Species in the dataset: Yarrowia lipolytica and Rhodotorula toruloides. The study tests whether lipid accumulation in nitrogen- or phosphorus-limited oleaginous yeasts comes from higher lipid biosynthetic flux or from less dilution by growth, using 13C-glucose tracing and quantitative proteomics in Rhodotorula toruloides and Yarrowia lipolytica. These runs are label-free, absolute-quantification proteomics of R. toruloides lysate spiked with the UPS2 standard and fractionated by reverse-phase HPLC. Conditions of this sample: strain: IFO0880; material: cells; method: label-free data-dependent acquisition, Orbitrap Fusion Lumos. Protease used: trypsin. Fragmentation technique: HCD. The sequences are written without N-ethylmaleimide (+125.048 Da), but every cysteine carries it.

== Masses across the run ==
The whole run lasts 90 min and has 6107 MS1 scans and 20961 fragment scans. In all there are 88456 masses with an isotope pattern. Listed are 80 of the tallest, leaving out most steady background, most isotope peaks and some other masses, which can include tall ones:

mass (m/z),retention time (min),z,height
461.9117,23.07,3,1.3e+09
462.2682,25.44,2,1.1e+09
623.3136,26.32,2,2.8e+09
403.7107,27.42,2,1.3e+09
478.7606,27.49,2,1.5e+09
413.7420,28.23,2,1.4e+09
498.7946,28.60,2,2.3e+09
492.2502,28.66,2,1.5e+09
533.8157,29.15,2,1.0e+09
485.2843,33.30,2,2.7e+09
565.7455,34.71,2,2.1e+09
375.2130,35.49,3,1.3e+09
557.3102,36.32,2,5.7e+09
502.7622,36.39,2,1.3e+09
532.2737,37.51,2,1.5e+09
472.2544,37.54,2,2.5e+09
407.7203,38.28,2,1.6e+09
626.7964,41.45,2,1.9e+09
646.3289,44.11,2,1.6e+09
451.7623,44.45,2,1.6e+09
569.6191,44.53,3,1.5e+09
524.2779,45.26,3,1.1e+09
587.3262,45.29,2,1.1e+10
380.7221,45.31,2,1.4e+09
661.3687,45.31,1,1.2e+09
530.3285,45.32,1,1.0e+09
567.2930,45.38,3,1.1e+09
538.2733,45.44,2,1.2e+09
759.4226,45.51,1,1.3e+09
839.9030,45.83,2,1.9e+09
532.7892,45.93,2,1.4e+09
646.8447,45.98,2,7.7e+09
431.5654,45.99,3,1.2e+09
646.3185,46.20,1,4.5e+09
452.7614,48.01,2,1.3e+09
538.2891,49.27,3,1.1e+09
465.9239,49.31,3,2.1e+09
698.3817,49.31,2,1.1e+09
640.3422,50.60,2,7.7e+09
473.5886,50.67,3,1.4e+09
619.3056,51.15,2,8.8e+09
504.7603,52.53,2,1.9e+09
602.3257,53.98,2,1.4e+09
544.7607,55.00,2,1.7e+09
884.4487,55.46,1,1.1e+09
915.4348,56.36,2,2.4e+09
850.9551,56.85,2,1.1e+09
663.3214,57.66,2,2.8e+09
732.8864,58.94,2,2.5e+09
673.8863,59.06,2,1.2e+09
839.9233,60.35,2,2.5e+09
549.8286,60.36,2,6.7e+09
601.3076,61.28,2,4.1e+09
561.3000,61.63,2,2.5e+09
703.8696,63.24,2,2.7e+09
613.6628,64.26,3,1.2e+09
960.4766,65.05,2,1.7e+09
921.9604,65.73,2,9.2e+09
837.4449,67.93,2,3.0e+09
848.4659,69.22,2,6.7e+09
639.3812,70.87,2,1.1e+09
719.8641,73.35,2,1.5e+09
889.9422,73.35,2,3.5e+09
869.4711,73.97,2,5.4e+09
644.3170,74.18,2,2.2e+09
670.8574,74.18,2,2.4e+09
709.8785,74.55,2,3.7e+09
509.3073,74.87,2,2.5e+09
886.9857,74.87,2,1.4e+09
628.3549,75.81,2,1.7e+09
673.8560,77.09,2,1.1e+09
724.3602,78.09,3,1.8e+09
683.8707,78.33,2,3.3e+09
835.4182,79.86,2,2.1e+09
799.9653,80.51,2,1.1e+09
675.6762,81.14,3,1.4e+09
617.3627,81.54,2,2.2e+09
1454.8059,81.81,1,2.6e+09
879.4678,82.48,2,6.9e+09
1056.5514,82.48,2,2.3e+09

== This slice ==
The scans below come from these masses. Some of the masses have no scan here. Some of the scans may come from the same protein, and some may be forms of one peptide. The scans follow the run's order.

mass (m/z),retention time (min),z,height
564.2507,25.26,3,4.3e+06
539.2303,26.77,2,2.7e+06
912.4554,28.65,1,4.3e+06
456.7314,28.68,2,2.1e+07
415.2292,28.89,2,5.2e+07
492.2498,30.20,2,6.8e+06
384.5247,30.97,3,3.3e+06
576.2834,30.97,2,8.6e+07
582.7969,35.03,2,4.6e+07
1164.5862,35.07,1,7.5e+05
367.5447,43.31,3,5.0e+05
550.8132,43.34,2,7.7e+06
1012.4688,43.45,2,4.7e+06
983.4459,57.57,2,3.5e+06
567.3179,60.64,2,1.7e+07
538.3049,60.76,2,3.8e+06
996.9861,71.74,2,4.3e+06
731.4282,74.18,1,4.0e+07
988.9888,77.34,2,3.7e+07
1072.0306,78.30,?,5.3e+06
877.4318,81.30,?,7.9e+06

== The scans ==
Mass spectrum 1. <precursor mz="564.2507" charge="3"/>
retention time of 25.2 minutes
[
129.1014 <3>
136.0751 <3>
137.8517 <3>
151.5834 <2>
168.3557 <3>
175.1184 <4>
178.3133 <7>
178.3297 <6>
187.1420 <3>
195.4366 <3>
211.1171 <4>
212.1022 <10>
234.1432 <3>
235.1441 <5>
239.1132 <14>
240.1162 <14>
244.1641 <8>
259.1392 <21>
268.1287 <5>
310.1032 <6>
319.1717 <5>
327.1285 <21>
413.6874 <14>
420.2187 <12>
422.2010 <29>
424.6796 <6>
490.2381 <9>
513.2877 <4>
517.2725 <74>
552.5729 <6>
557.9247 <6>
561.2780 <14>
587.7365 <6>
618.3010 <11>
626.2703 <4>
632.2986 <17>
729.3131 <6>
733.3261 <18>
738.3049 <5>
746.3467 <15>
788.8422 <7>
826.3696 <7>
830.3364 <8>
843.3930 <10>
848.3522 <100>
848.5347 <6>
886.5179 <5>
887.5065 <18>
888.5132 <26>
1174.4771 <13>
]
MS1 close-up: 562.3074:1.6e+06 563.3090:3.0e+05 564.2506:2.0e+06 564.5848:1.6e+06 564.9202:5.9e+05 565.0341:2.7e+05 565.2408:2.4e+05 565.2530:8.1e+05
Proposed sequence: ARFDAGDDPNDPTSGR - 0.99
Fragment assignments:
* 175.12 = y1
* 211.12 = b2-NH3
* 212.10 = internal PN
* 259.14 = y5++
* 319.17 = y3
* 327.13 = internal DPN
* 413.69 = y8-NH3++
* 420.22 = y4
* 422.20 = y8++
* 424.68 = b8++
* 490.24 = b4
* 517.27 = y5
* 561.28 = b5
* 587.74 = b11++
* 618.30 = b6
* 632.30 = y6
* 729.31 = y7-NH3
* 733.33 = b7
* 746.35 = y7
* 826.37 = y8-NH3
* 830.34 = b8-H2O
* 843.39 = y8
* 848.35 = b8
* 1174.48 = b11

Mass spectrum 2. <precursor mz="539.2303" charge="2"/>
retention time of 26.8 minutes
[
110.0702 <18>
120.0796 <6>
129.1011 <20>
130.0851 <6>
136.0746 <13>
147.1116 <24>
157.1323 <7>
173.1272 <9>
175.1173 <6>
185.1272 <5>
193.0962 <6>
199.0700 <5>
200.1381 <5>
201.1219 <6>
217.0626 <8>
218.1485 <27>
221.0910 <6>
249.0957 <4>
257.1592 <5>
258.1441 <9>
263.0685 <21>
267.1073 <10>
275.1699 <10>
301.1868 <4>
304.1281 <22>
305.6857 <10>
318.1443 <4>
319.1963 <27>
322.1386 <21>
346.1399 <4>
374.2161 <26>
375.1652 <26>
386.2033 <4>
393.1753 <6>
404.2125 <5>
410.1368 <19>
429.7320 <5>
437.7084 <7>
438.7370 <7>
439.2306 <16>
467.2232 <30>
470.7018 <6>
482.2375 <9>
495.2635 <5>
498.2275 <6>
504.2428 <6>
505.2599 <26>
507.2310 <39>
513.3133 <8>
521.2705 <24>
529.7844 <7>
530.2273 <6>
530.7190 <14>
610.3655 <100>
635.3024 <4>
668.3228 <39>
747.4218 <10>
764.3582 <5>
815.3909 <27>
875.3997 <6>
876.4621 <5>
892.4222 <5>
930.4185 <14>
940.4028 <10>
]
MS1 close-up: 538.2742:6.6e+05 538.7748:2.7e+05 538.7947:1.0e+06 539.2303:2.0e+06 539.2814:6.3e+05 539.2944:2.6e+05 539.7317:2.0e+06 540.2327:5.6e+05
Proposed sequence: M(+15.99)DFYTEQK - 0.99
Fragment assignments:
* 120.08 = Imm-F
* 129.10 = y1-H2O
* 130.09 = y1-NH3
* 136.07 = Imm-Y
* 147.11 = y1
* 199.07 = b2-CH4SO
* 257.16 = y2-H2O
* 258.14 = y2-NH3
* 263.07 = b2
* 275.17 = y2
* 346.14 = b3-CH4SO
* 386.20 = y3-H2O
* 404.21 = y3
* 410.14 = b3
* 505.26 = y4
* 507.23 = parent-CH4SO++
* 530.23 = parent-H2O++
* 530.72 = parent-NH3++
* 668.32 = y5
* 815.39 = y6
* 930.42 = y7

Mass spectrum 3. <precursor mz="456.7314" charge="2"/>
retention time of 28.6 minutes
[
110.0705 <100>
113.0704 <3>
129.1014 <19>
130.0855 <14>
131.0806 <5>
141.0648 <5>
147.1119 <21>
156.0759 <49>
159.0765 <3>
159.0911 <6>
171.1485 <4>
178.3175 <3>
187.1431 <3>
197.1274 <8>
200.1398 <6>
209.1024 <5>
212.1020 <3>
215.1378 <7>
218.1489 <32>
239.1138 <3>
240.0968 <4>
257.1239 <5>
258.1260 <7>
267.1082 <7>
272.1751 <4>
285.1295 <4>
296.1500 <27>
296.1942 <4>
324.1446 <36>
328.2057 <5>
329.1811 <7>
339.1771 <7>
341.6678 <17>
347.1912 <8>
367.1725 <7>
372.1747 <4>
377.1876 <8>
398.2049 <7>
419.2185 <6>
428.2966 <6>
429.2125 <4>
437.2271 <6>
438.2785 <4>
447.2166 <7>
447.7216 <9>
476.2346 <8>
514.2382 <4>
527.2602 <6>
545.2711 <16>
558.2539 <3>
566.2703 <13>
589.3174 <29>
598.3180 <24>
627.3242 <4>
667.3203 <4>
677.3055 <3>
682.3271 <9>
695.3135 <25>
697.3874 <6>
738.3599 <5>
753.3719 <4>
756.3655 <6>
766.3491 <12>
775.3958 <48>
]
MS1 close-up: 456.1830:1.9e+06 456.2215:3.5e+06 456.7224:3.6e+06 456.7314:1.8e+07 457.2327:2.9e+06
Proposed sequence: HWLEEAK - 0.99
Fragment assignments:
* 110.07 = Imm-H
* 129.10 = y1-H2O
* 130.09 = y1-NH3
* 147.11 = y1
* 159.09 = Imm-W
* 200.14 = y2-H2O
* 218.15 = y2
* 296.15 = a2
* 324.14 = b2
* 329.18 = y3-H2O
* 347.19 = y3
* 372.17 = internal LEE
* 419.22 = b3-H2O
* 429.21 = internal WLE
* 437.23 = b3
* 447.72 = parent-H2O++
* 476.23 = y4
* 558.25 = internal WLEE
* 566.27 = b4
* 589.32 = y5
* 667.32 = a5
* 677.31 = b5-H2O
* 695.31 = b5
* 766.35 = b6
* 775.40 = y6

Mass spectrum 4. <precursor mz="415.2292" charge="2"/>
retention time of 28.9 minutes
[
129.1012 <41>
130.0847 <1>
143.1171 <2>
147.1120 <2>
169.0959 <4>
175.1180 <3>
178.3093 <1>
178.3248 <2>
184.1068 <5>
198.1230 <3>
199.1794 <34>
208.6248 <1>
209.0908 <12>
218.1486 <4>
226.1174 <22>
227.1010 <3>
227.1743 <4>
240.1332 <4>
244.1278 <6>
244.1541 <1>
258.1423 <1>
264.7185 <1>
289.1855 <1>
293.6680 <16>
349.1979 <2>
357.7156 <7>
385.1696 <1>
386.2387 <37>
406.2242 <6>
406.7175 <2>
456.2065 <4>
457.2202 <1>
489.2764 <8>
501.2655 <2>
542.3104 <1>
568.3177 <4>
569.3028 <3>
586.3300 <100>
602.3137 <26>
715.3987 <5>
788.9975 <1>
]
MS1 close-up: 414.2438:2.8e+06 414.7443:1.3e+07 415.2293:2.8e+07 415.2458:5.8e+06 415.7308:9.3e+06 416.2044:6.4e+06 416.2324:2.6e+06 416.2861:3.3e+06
Proposed sequence: unknown

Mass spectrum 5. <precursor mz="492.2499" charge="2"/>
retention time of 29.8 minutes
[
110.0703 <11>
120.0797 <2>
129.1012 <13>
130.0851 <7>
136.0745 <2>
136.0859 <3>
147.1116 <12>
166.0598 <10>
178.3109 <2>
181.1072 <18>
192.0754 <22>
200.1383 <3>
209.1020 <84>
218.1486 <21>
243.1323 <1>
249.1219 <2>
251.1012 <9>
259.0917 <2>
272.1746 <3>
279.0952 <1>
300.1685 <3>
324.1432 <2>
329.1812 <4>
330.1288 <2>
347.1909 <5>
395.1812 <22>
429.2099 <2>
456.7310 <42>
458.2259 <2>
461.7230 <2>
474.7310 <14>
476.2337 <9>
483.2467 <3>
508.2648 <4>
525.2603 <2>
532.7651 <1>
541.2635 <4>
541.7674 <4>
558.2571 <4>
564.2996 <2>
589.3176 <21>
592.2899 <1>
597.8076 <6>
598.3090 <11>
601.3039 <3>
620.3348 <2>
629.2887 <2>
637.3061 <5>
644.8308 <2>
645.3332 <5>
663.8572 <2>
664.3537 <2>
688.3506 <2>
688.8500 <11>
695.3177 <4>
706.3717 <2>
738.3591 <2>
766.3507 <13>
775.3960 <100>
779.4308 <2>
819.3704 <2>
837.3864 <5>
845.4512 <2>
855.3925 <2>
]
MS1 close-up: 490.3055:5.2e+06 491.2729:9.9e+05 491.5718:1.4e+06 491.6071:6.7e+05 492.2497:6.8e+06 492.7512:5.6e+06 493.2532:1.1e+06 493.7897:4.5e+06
Relative to scan 3, the neutral mass is about 71.04 Da heavier. The peaks in common include that scan's y1, y2, y3, y4, y5 and y6. Shifted by that mass: scan 3's b2 to 395.18 (b3 here), b3 to 508.26 (b4 here), b4 to 637.31 (b5 here), b5 to 766.35 (b6 here), b6 to 837.39 (b7 here).
Proposed sequence: AHWLEEAK - 0.99
Fragment assignments:
* 110.07 = Imm-H
* 129.10 = y1-H2O
* 130.09 = y1-NH3
* 147.11 = y1
* 181.11 = a2
* 200.14 = y2-H2O
* 209.10 = b2
* 218.15 = y2
* 243.13 = internal LE
* 259.09 = internal EE
* 272.17 = internal WL-CO
* 300.17 = internal WL
* 324.14 = internal HW
* 329.18 = y3-H2O
* 330.13 = internal EEA
* 347.19 = y3
* 395.18 = b3
* 429.21 = internal WLE
* 456.73 = y7++
* 458.23 = y4-H2O
* 476.23 = y4
* 483.25 = parent-H2O++
* 508.26 = b4
* 558.26 = internal WLEE
* 589.32 = y5
* 637.31 = b5
* 738.36 = a6
* 766.35 = b6
* 775.40 = y6
* 819.37 = b7-H2O
* 837.39 = b7

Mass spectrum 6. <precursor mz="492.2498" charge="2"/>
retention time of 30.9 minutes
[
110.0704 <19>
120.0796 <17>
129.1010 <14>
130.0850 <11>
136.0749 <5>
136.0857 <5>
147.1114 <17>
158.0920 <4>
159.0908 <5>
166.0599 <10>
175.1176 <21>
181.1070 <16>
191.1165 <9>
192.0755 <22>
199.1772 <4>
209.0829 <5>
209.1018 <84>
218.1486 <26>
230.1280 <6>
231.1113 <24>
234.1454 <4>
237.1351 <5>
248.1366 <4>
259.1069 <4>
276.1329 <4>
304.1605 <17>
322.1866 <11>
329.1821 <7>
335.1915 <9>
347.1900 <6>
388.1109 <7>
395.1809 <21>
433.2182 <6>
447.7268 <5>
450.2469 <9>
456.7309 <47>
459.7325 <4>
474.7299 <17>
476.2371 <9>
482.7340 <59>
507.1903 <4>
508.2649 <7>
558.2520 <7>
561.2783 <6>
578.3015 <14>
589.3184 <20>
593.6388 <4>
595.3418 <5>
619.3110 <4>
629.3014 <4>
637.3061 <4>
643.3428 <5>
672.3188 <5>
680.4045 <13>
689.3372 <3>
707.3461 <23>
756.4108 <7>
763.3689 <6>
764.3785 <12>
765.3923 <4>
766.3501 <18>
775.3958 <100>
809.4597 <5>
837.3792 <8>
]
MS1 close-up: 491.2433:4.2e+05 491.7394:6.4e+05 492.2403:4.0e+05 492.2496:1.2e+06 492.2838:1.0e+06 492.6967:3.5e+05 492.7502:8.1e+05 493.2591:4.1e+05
The same precursor as scan 5. Recurring here: that scan's b7, y1, y2, y3, y4, y5, y6 and y7++.
Proposed sequence: AHWLEEAK - 0.99
Fragment assignments:
* 110.07 = Imm-H
* 129.10 = y1-H2O
* 130.09 = y1-NH3
* 147.11 = y1
* 159.09 = Imm-W
* 181.11 = a2
* 209.10 = b2
* 218.15 = y2
* 329.18 = y3-H2O
* 347.19 = y3
* 395.18 = b3
* 447.73 = y7-H2O++
* 456.73 = y7++
* 476.24 = y4
* 508.26 = b4
* 558.25 = internal WLEE
* 589.32 = y5
* 637.31 = b5
* 766.35 = b6
* 775.40 = y6
* 837.38 = b7

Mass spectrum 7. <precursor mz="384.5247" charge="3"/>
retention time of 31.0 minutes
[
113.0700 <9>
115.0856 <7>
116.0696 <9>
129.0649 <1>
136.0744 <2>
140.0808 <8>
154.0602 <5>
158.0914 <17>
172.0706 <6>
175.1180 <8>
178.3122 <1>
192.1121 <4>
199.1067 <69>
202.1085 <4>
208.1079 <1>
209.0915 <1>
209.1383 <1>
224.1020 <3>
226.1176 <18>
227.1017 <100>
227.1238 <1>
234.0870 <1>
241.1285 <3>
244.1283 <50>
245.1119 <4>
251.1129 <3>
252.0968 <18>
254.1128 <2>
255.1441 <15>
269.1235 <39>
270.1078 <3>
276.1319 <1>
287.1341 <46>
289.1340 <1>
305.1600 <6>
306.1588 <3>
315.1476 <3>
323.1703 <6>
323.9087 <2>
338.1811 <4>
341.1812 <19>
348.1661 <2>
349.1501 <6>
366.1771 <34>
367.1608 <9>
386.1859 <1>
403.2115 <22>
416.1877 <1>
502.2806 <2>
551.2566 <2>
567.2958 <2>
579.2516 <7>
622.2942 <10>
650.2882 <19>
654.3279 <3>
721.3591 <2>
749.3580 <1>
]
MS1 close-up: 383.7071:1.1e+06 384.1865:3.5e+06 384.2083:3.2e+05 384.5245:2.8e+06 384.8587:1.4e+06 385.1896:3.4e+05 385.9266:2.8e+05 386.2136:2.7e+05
Proposed sequence: DRGSYAVPMR - 0.99
Fragment assignments:
* 136.07 = Imm-Y
* 158.09 = y1-NH3
* 175.12 = y1
* 202.11 = y3++
* 289.13 = y2-NH3
* 306.16 = y2
* 366.18 = b7-H2O++
* 386.19 = y3-NH3
* 403.21 = y3
* 416.19 = b4
* 502.28 = y4
* 551.26 = a5
* 579.25 = b5
* 622.29 = a6
* 650.29 = b6
* 721.36 = a7
* 749.36 = b7

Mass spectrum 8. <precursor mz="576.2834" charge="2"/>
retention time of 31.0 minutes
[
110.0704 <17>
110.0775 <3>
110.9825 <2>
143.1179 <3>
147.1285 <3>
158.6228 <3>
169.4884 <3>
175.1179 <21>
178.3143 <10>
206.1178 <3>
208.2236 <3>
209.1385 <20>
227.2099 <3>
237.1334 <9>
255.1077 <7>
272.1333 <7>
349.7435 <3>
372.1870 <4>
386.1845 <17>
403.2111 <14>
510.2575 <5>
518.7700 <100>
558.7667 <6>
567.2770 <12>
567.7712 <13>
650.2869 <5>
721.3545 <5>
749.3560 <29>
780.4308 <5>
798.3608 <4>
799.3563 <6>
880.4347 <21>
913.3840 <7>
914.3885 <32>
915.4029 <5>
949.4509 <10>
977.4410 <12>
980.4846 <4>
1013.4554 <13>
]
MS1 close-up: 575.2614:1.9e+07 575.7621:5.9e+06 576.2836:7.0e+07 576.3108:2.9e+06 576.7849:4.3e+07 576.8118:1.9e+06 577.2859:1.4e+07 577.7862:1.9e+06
Same neutral mass as scan 7, at another charge and at about the same time. The peaks in common include that scan's b6, b7, y1 and y3.
Proposed sequence: DRGSYAVPMR - 0.98
Fragment assignments:
* 175.12 = y1
* 255.11 = b2-NH3
* 272.13 = b2
* 386.18 = y3-NH3
* 403.21 = y3
* 510.26 = y9-NH3++
* 518.77 = y9++
* 567.28 = parent-H2O++
* 567.77 = parent-NH3++
* 650.29 = b6
* 749.36 = b7
* 880.43 = y8
* 949.45 = a9
* 977.44 = b9

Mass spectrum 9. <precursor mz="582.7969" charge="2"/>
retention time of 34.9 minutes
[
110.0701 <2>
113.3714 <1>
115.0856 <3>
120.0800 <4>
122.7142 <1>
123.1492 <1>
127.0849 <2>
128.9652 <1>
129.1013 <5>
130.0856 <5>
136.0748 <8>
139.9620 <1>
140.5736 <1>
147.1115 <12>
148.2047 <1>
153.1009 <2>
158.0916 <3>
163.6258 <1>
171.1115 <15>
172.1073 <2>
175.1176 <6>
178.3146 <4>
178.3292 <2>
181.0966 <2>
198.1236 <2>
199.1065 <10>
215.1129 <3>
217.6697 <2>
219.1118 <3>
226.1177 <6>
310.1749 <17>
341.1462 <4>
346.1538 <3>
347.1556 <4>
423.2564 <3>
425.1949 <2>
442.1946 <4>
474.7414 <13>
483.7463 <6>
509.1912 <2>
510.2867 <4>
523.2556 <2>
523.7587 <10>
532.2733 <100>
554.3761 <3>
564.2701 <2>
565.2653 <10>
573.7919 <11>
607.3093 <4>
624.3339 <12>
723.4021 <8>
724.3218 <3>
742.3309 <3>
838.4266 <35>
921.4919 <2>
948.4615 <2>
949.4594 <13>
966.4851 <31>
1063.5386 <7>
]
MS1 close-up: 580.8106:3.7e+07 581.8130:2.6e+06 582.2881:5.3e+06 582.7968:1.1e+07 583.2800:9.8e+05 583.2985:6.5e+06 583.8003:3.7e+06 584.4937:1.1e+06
Proposed sequence: TPQDVNSLYK - 0.99
Fragment assignments:
* 129.10 = y1-H2O
* 130.09 = y1-NH3
* 136.07 = Imm-Y
* 147.11 = y1
* 171.11 = a2
* 181.10 = b2-H2O
* 198.12 = internal PQ-CO
* 199.11 = b2
* 226.12 = internal PQ
* 310.17 = y2
* 341.15 = internal PQD
* 423.26 = y3
* 442.19 = b4
* 474.74 = y8-H2O++
* 483.75 = y8++
* 510.29 = y4
* 523.26 = b5-H2O
* 523.76 = y9-NH3++
* 532.27 = y9++
* 573.79 = parent-H2O++
* 607.31 = y5-NH3
* 624.33 = y5
* 723.40 = y6
* 724.32 = b7-H2O
* 742.33 = b7
* 838.43 = y7
* 949.46 = y8-NH3
* 966.49 = y8
* 1063.54 = y9

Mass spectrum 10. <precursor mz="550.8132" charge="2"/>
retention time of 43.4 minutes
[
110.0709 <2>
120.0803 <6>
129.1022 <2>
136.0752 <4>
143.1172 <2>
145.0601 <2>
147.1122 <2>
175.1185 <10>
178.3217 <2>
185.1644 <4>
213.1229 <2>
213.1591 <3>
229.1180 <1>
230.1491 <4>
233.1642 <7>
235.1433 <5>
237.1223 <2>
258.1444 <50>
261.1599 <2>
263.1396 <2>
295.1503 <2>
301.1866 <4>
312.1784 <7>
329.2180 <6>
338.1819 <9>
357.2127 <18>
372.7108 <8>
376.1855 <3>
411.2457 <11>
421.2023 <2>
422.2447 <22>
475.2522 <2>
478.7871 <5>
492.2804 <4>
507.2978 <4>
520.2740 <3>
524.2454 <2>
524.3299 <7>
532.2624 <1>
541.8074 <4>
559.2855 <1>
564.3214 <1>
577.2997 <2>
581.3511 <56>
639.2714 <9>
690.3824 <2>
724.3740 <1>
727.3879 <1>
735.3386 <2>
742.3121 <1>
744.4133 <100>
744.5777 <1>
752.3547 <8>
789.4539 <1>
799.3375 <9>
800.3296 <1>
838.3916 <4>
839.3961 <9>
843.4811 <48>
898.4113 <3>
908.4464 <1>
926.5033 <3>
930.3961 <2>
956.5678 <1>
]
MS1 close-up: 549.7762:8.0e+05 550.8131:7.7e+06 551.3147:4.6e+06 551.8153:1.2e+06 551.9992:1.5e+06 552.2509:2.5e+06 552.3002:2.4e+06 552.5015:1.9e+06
Proposed sequence: SGIVYGIVHR - 0.99
Fragment assignments:
* 110.07 = Imm-H
* 136.08 = Imm-Y
* 145.06 = b2
* 175.12 = y1
* 185.16 = internal IV-CO
* 213.16 = internal IV
* 230.15 = a3
* 235.14 = internal VY-CO
* 258.14 = b3
* 263.14 = internal VY
* 295.15 = y2-NH3
* 312.18 = y2
* 329.22 = a4
* 357.21 = b4
* 372.71 = y6++
* 411.25 = y3
* 422.24 = y7++
* 478.79 = y8++
* 492.28 = a5
* 507.30 = y9++
* 520.27 = b5
* 524.33 = y4
* 541.81 = parent-H2O++
* 559.29 = b6-H2O
* 564.32 = y5-NH3
* 577.30 = b6
* 581.35 = y5
* 690.38 = b7
* 727.39 = y6-NH3
* 744.41 = y6
* 789.45 = b8
* 843.48 = y7
* 926.50 = b9
* 956.57 = y8

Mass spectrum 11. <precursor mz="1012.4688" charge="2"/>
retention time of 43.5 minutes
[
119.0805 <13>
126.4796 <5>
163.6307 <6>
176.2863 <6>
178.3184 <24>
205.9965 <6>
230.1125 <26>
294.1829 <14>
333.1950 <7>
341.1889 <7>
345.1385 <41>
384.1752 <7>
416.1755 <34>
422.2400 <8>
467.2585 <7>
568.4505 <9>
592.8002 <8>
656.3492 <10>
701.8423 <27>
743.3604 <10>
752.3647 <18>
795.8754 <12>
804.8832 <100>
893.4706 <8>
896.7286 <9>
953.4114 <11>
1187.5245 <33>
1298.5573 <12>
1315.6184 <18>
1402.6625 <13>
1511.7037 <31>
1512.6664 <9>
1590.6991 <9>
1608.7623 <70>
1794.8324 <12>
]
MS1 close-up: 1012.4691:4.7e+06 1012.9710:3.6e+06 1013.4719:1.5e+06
Proposed sequence: TQDAPPVQPHPFQSSAETS - 0.90
Fragment assignments:
* 230.11 = b2
* 345.14 = b3
* 416.18 = b4
* 422.24 = internal PPVQ
* 656.35 = internal PPVQPH
* 795.88 = y15-H2O++
* 804.88 = y15++
* 953.41 = y9
* 1187.52 = y11
* 1298.56 = y12-NH3
* 1511.70 = y14
* 1608.76 = y15
* 1794.83 = y17

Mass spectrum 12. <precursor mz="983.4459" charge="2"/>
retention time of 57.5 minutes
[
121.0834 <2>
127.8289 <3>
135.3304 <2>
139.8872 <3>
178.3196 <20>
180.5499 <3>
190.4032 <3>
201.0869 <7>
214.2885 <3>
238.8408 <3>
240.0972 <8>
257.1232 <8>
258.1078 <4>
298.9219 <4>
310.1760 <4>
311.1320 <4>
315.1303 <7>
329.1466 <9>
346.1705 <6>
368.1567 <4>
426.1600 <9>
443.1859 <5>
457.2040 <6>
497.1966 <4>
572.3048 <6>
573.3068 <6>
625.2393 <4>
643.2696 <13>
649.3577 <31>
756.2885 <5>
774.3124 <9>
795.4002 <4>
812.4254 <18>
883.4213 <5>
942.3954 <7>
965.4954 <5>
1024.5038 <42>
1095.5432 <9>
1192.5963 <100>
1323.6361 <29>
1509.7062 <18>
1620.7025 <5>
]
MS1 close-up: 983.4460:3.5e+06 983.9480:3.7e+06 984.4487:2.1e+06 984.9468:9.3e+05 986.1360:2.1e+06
Proposed sequence: AEQQGEMPAPDYPELYK - 0.99
Fragment assignments:
* 201.09 = b2
* 240.10 = internal EQ-H2O
* 257.12 = internal QQ
* 258.11 = internal EQ
* 310.18 = y2
* 311.13 = b3-H2O
* 315.13 = internal QGE
* 329.15 = b3
* 457.20 = b4
* 497.20 = b5-NH3
* 643.27 = b6
* 649.36 = y5
* 756.29 = b7-H2O
* 774.31 = b7
* 795.40 = y6-NH3
* 812.43 = y6
* 883.42 = y15++
* 942.40 = b9
* 1024.50 = y8
* 1095.54 = y9
* 1192.60 = y10
* 1323.64 = y11
* 1509.71 = y13

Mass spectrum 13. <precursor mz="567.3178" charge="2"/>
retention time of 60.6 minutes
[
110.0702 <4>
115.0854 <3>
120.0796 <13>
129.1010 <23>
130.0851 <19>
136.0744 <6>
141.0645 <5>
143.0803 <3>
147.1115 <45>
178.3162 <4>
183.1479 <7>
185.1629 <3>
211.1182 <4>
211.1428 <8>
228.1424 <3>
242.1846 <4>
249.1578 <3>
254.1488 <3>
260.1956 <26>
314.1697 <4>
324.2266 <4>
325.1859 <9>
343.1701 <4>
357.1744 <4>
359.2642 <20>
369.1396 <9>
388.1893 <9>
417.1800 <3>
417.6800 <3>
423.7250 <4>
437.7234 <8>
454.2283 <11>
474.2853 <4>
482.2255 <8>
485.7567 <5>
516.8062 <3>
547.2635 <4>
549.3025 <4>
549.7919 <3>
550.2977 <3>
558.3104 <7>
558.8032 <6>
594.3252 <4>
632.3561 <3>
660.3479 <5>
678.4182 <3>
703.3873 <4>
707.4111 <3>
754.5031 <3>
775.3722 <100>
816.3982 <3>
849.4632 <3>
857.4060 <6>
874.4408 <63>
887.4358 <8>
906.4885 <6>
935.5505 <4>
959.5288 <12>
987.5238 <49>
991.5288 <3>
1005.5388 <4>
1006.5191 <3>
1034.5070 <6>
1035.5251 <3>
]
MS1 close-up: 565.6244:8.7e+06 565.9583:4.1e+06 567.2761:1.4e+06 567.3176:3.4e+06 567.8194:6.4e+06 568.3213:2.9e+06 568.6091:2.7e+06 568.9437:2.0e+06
Proposed sequence: ARDGFLDVLK - 0.99
Fragment assignments:
* 120.08 = Imm-F
* 129.10 = y1-H2O
* 130.09 = y1-NH3
* 147.11 = y1
* 211.12 = b2-NH3
* 228.14 = b2
* 242.18 = y2-H2O
* 260.20 = y2
* 343.17 = b3
* 359.26 = y3
* 388.19 = b7++
* 437.72 = b8++
* 474.29 = y4
* 485.76 = b9-NH3++
* 547.26 = b5
* 558.31 = parent-H2O++
* 558.80 = parent-NH3++
* 660.35 = b6
* 775.37 = b7
* 857.41 = b8-NH3
* 874.44 = b8
* 906.49 = y8
* 959.53 = a9
* 987.52 = b9

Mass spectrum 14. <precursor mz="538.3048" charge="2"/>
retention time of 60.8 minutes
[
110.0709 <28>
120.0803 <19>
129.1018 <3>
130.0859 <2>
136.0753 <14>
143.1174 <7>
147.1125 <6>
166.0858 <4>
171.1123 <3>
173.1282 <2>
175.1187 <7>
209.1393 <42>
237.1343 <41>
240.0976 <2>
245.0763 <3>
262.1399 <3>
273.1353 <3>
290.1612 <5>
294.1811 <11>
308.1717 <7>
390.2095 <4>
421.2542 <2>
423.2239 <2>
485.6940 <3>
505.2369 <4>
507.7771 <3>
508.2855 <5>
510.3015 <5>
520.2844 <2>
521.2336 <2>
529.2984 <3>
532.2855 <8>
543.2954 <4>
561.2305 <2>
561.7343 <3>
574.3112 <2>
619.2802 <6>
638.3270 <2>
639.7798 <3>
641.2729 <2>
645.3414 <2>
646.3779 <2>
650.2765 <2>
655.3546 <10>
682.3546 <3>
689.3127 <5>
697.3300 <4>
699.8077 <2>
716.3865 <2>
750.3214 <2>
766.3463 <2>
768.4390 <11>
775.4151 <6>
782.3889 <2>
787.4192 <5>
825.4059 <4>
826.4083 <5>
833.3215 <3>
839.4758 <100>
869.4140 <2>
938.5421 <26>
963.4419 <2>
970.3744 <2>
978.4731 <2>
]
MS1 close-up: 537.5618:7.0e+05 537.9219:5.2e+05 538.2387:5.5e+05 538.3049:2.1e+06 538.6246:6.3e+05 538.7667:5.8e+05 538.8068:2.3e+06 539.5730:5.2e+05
Proposed sequence: HVALFGYLR - 0.99
Fragment assignments:
* 110.07 = Imm-H
* 120.08 = Imm-F
* 136.08 = Imm-Y
* 143.12 = internal VA-CO
* 171.11 = internal VA
* 175.12 = y1
* 209.14 = a2
* 237.13 = b2
* 290.16 = b3-H2O
* 308.17 = b3
* 421.25 = b4
* 508.29 = y4
* 529.30 = parent-H2O++
* 638.33 = y5-NH3
* 655.35 = y5
* 768.44 = y6
* 839.48 = y7
* 938.54 = y8

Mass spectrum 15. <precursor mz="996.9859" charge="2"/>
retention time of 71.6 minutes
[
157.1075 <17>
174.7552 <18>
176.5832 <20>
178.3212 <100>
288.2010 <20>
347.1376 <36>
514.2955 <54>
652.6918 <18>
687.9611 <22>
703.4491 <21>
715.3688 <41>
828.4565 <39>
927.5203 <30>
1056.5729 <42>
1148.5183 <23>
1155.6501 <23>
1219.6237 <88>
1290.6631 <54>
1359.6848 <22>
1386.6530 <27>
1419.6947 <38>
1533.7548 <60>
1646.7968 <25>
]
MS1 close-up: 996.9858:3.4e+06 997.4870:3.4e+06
Proposed sequence: M(+15.99)AQLNEAYEVLSNPELR - 0.99
Fragment assignments:
* 157.11 = y1-H2O
* 288.20 = y2
* 347.14 = b3
* 514.30 = y4
* 715.37 = y6
* 828.46 = y7
* 927.52 = y8
* 1219.62 = y10
* 1290.66 = y11
* 1419.69 = y12
* 1533.75 = y13

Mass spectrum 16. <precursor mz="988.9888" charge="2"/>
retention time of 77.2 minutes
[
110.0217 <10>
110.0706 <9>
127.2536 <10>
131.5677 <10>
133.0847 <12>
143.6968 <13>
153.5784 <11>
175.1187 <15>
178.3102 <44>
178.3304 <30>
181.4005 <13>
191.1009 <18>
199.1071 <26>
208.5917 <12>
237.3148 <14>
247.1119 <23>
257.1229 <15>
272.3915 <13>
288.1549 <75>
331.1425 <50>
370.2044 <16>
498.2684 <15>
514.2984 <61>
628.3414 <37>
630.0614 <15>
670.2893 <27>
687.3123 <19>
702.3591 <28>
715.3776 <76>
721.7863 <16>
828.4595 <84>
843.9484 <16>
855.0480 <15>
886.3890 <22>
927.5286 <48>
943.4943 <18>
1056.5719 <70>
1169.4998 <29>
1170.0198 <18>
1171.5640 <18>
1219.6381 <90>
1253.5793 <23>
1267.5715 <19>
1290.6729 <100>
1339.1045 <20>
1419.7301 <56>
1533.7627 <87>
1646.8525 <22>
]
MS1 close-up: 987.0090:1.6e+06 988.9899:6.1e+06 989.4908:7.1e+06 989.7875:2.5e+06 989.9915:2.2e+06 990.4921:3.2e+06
Relative to scan 15, this peptide measures about 15.99 Da lighter. Shared peaks include scan 15's y4, y6, y7, y8, y10, y11 and y13. Shifted by that mass: scan 15's b3 to 331.14.
Proposed sequence: MAQLNEAYEVLSNPELR - 0.99
Fragment assignments:
* 175.12 = y1
* 331.14 = b3
* 514.30 = y4
* 628.34 = y5
* 670.29 = b6-NH3
* 687.31 = b6
* 715.38 = y6
* 828.46 = y7
* 927.53 = y8
* 1056.57 = y9
* 1219.64 = y10
* 1290.67 = y11
* 1419.73 = y12
* 1533.76 = y13
* 1646.85 = y14

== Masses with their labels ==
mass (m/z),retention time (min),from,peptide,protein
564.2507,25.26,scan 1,ARFDAGDDPNDPTSGR,RHTO0S28e01860g1_1 (A0A061BRG6)
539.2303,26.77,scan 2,M(+15.99)DFYTEQK,TIF32
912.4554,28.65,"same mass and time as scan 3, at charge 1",HWLEEAK,"ATP synthase F(0) complex subunit e, mitochondrial (A0A2T0A539)"
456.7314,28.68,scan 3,HWLEEAK,"ATP synthase F(0) complex subunit e, mitochondrial (A0A2T0A539)"
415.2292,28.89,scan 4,unassigned,-
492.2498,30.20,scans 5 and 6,AHWLEEAK,"ATP synthase F(0) complex subunit e, mitochondrial (A0A2T0A539)"
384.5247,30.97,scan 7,DRGSYAVPMR,BY PROTMAP: gi|472582411|gb|EMS20097.1| transformer-SR ribonucleoprotein [Rhodosporidium toruloides NP11] gi|647402461|emb|CDR48717.1| RHTO0S19e03136g1_1 [Rhodosporidium toruloides] (A0A0K3CLN8)
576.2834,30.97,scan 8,DRGSYAVPMR,BY PROTMAP: gi|472582411|gb|EMS20097.1| transformer-SR ribonucleoprotein [Rhodosporidium toruloides NP11] gi|647402461|emb|CDR48717.1| RHTO0S19e03136g1_1 [Rhodosporidium toruloides] (A0A0K3CLN8)
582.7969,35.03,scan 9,TPQDVNSLYK,TIF32
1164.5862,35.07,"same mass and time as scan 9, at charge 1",TPQDVNSLYK,TIF32
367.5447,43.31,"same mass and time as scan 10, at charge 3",SGIVYGIVHR,"ATP synthase F(0) complex subunit e, mitochondrial (A0A2T0A539)"
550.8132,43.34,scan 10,SGIVYGIVHR,"ATP synthase F(0) complex subunit e, mitochondrial (A0A2T0A539)"
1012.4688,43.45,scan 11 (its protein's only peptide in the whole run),TQDAPPVQPHPFQSSAETS,Protein CASP (A0A2T0ADS4) (rests on one peptide)
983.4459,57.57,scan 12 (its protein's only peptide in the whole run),AEQQGEMPAPDYPELYK,UDP-N-acetylglucosamine transferase subunit ALG13 (A0A0K3CC72) (rests on one peptide)
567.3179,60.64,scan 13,ARDGFLDVLK,RHTO0S28e01860g1_1 (A0A061BRG6)
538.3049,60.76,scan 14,HVALFGYLR,TIF32
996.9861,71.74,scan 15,M(+15.99)AQLNEAYEVLSNPELR,RHTO0S28e01860g1_1 (A0A061BRG6)
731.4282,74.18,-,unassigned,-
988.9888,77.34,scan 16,MAQLNEAYEVLSNPELR,RHTO0S28e01860g1_1 (A0A061BRG6)
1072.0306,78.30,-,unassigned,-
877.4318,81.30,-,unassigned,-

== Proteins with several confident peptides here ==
- Scans 1, 13, 15 and 16: 3 peptides of RHTO0S28e01860g1_1 (RHTO0S_28e01860g, A0A061BRG6). These scans cover residues 81-90 and 474-506 of its 575 residues.
- Scans 2, 9 and 14: 3 peptides of Eukaryotic translation initiation factor 3 subunit A (TIF32, A0A511K8Y7). These scans cover residues 1248-1256, 1727-1734 and 2022-2031 of its 2161 residues.
- Scans 3, 5, 6 and 10: 3 peptides of ATP synthase F(0) complex subunit e, mitochondrial (AAT19DRAFT_15880, A0A2T0A539). These scans cover residues 78-87 and 107-114 of its 148 residues.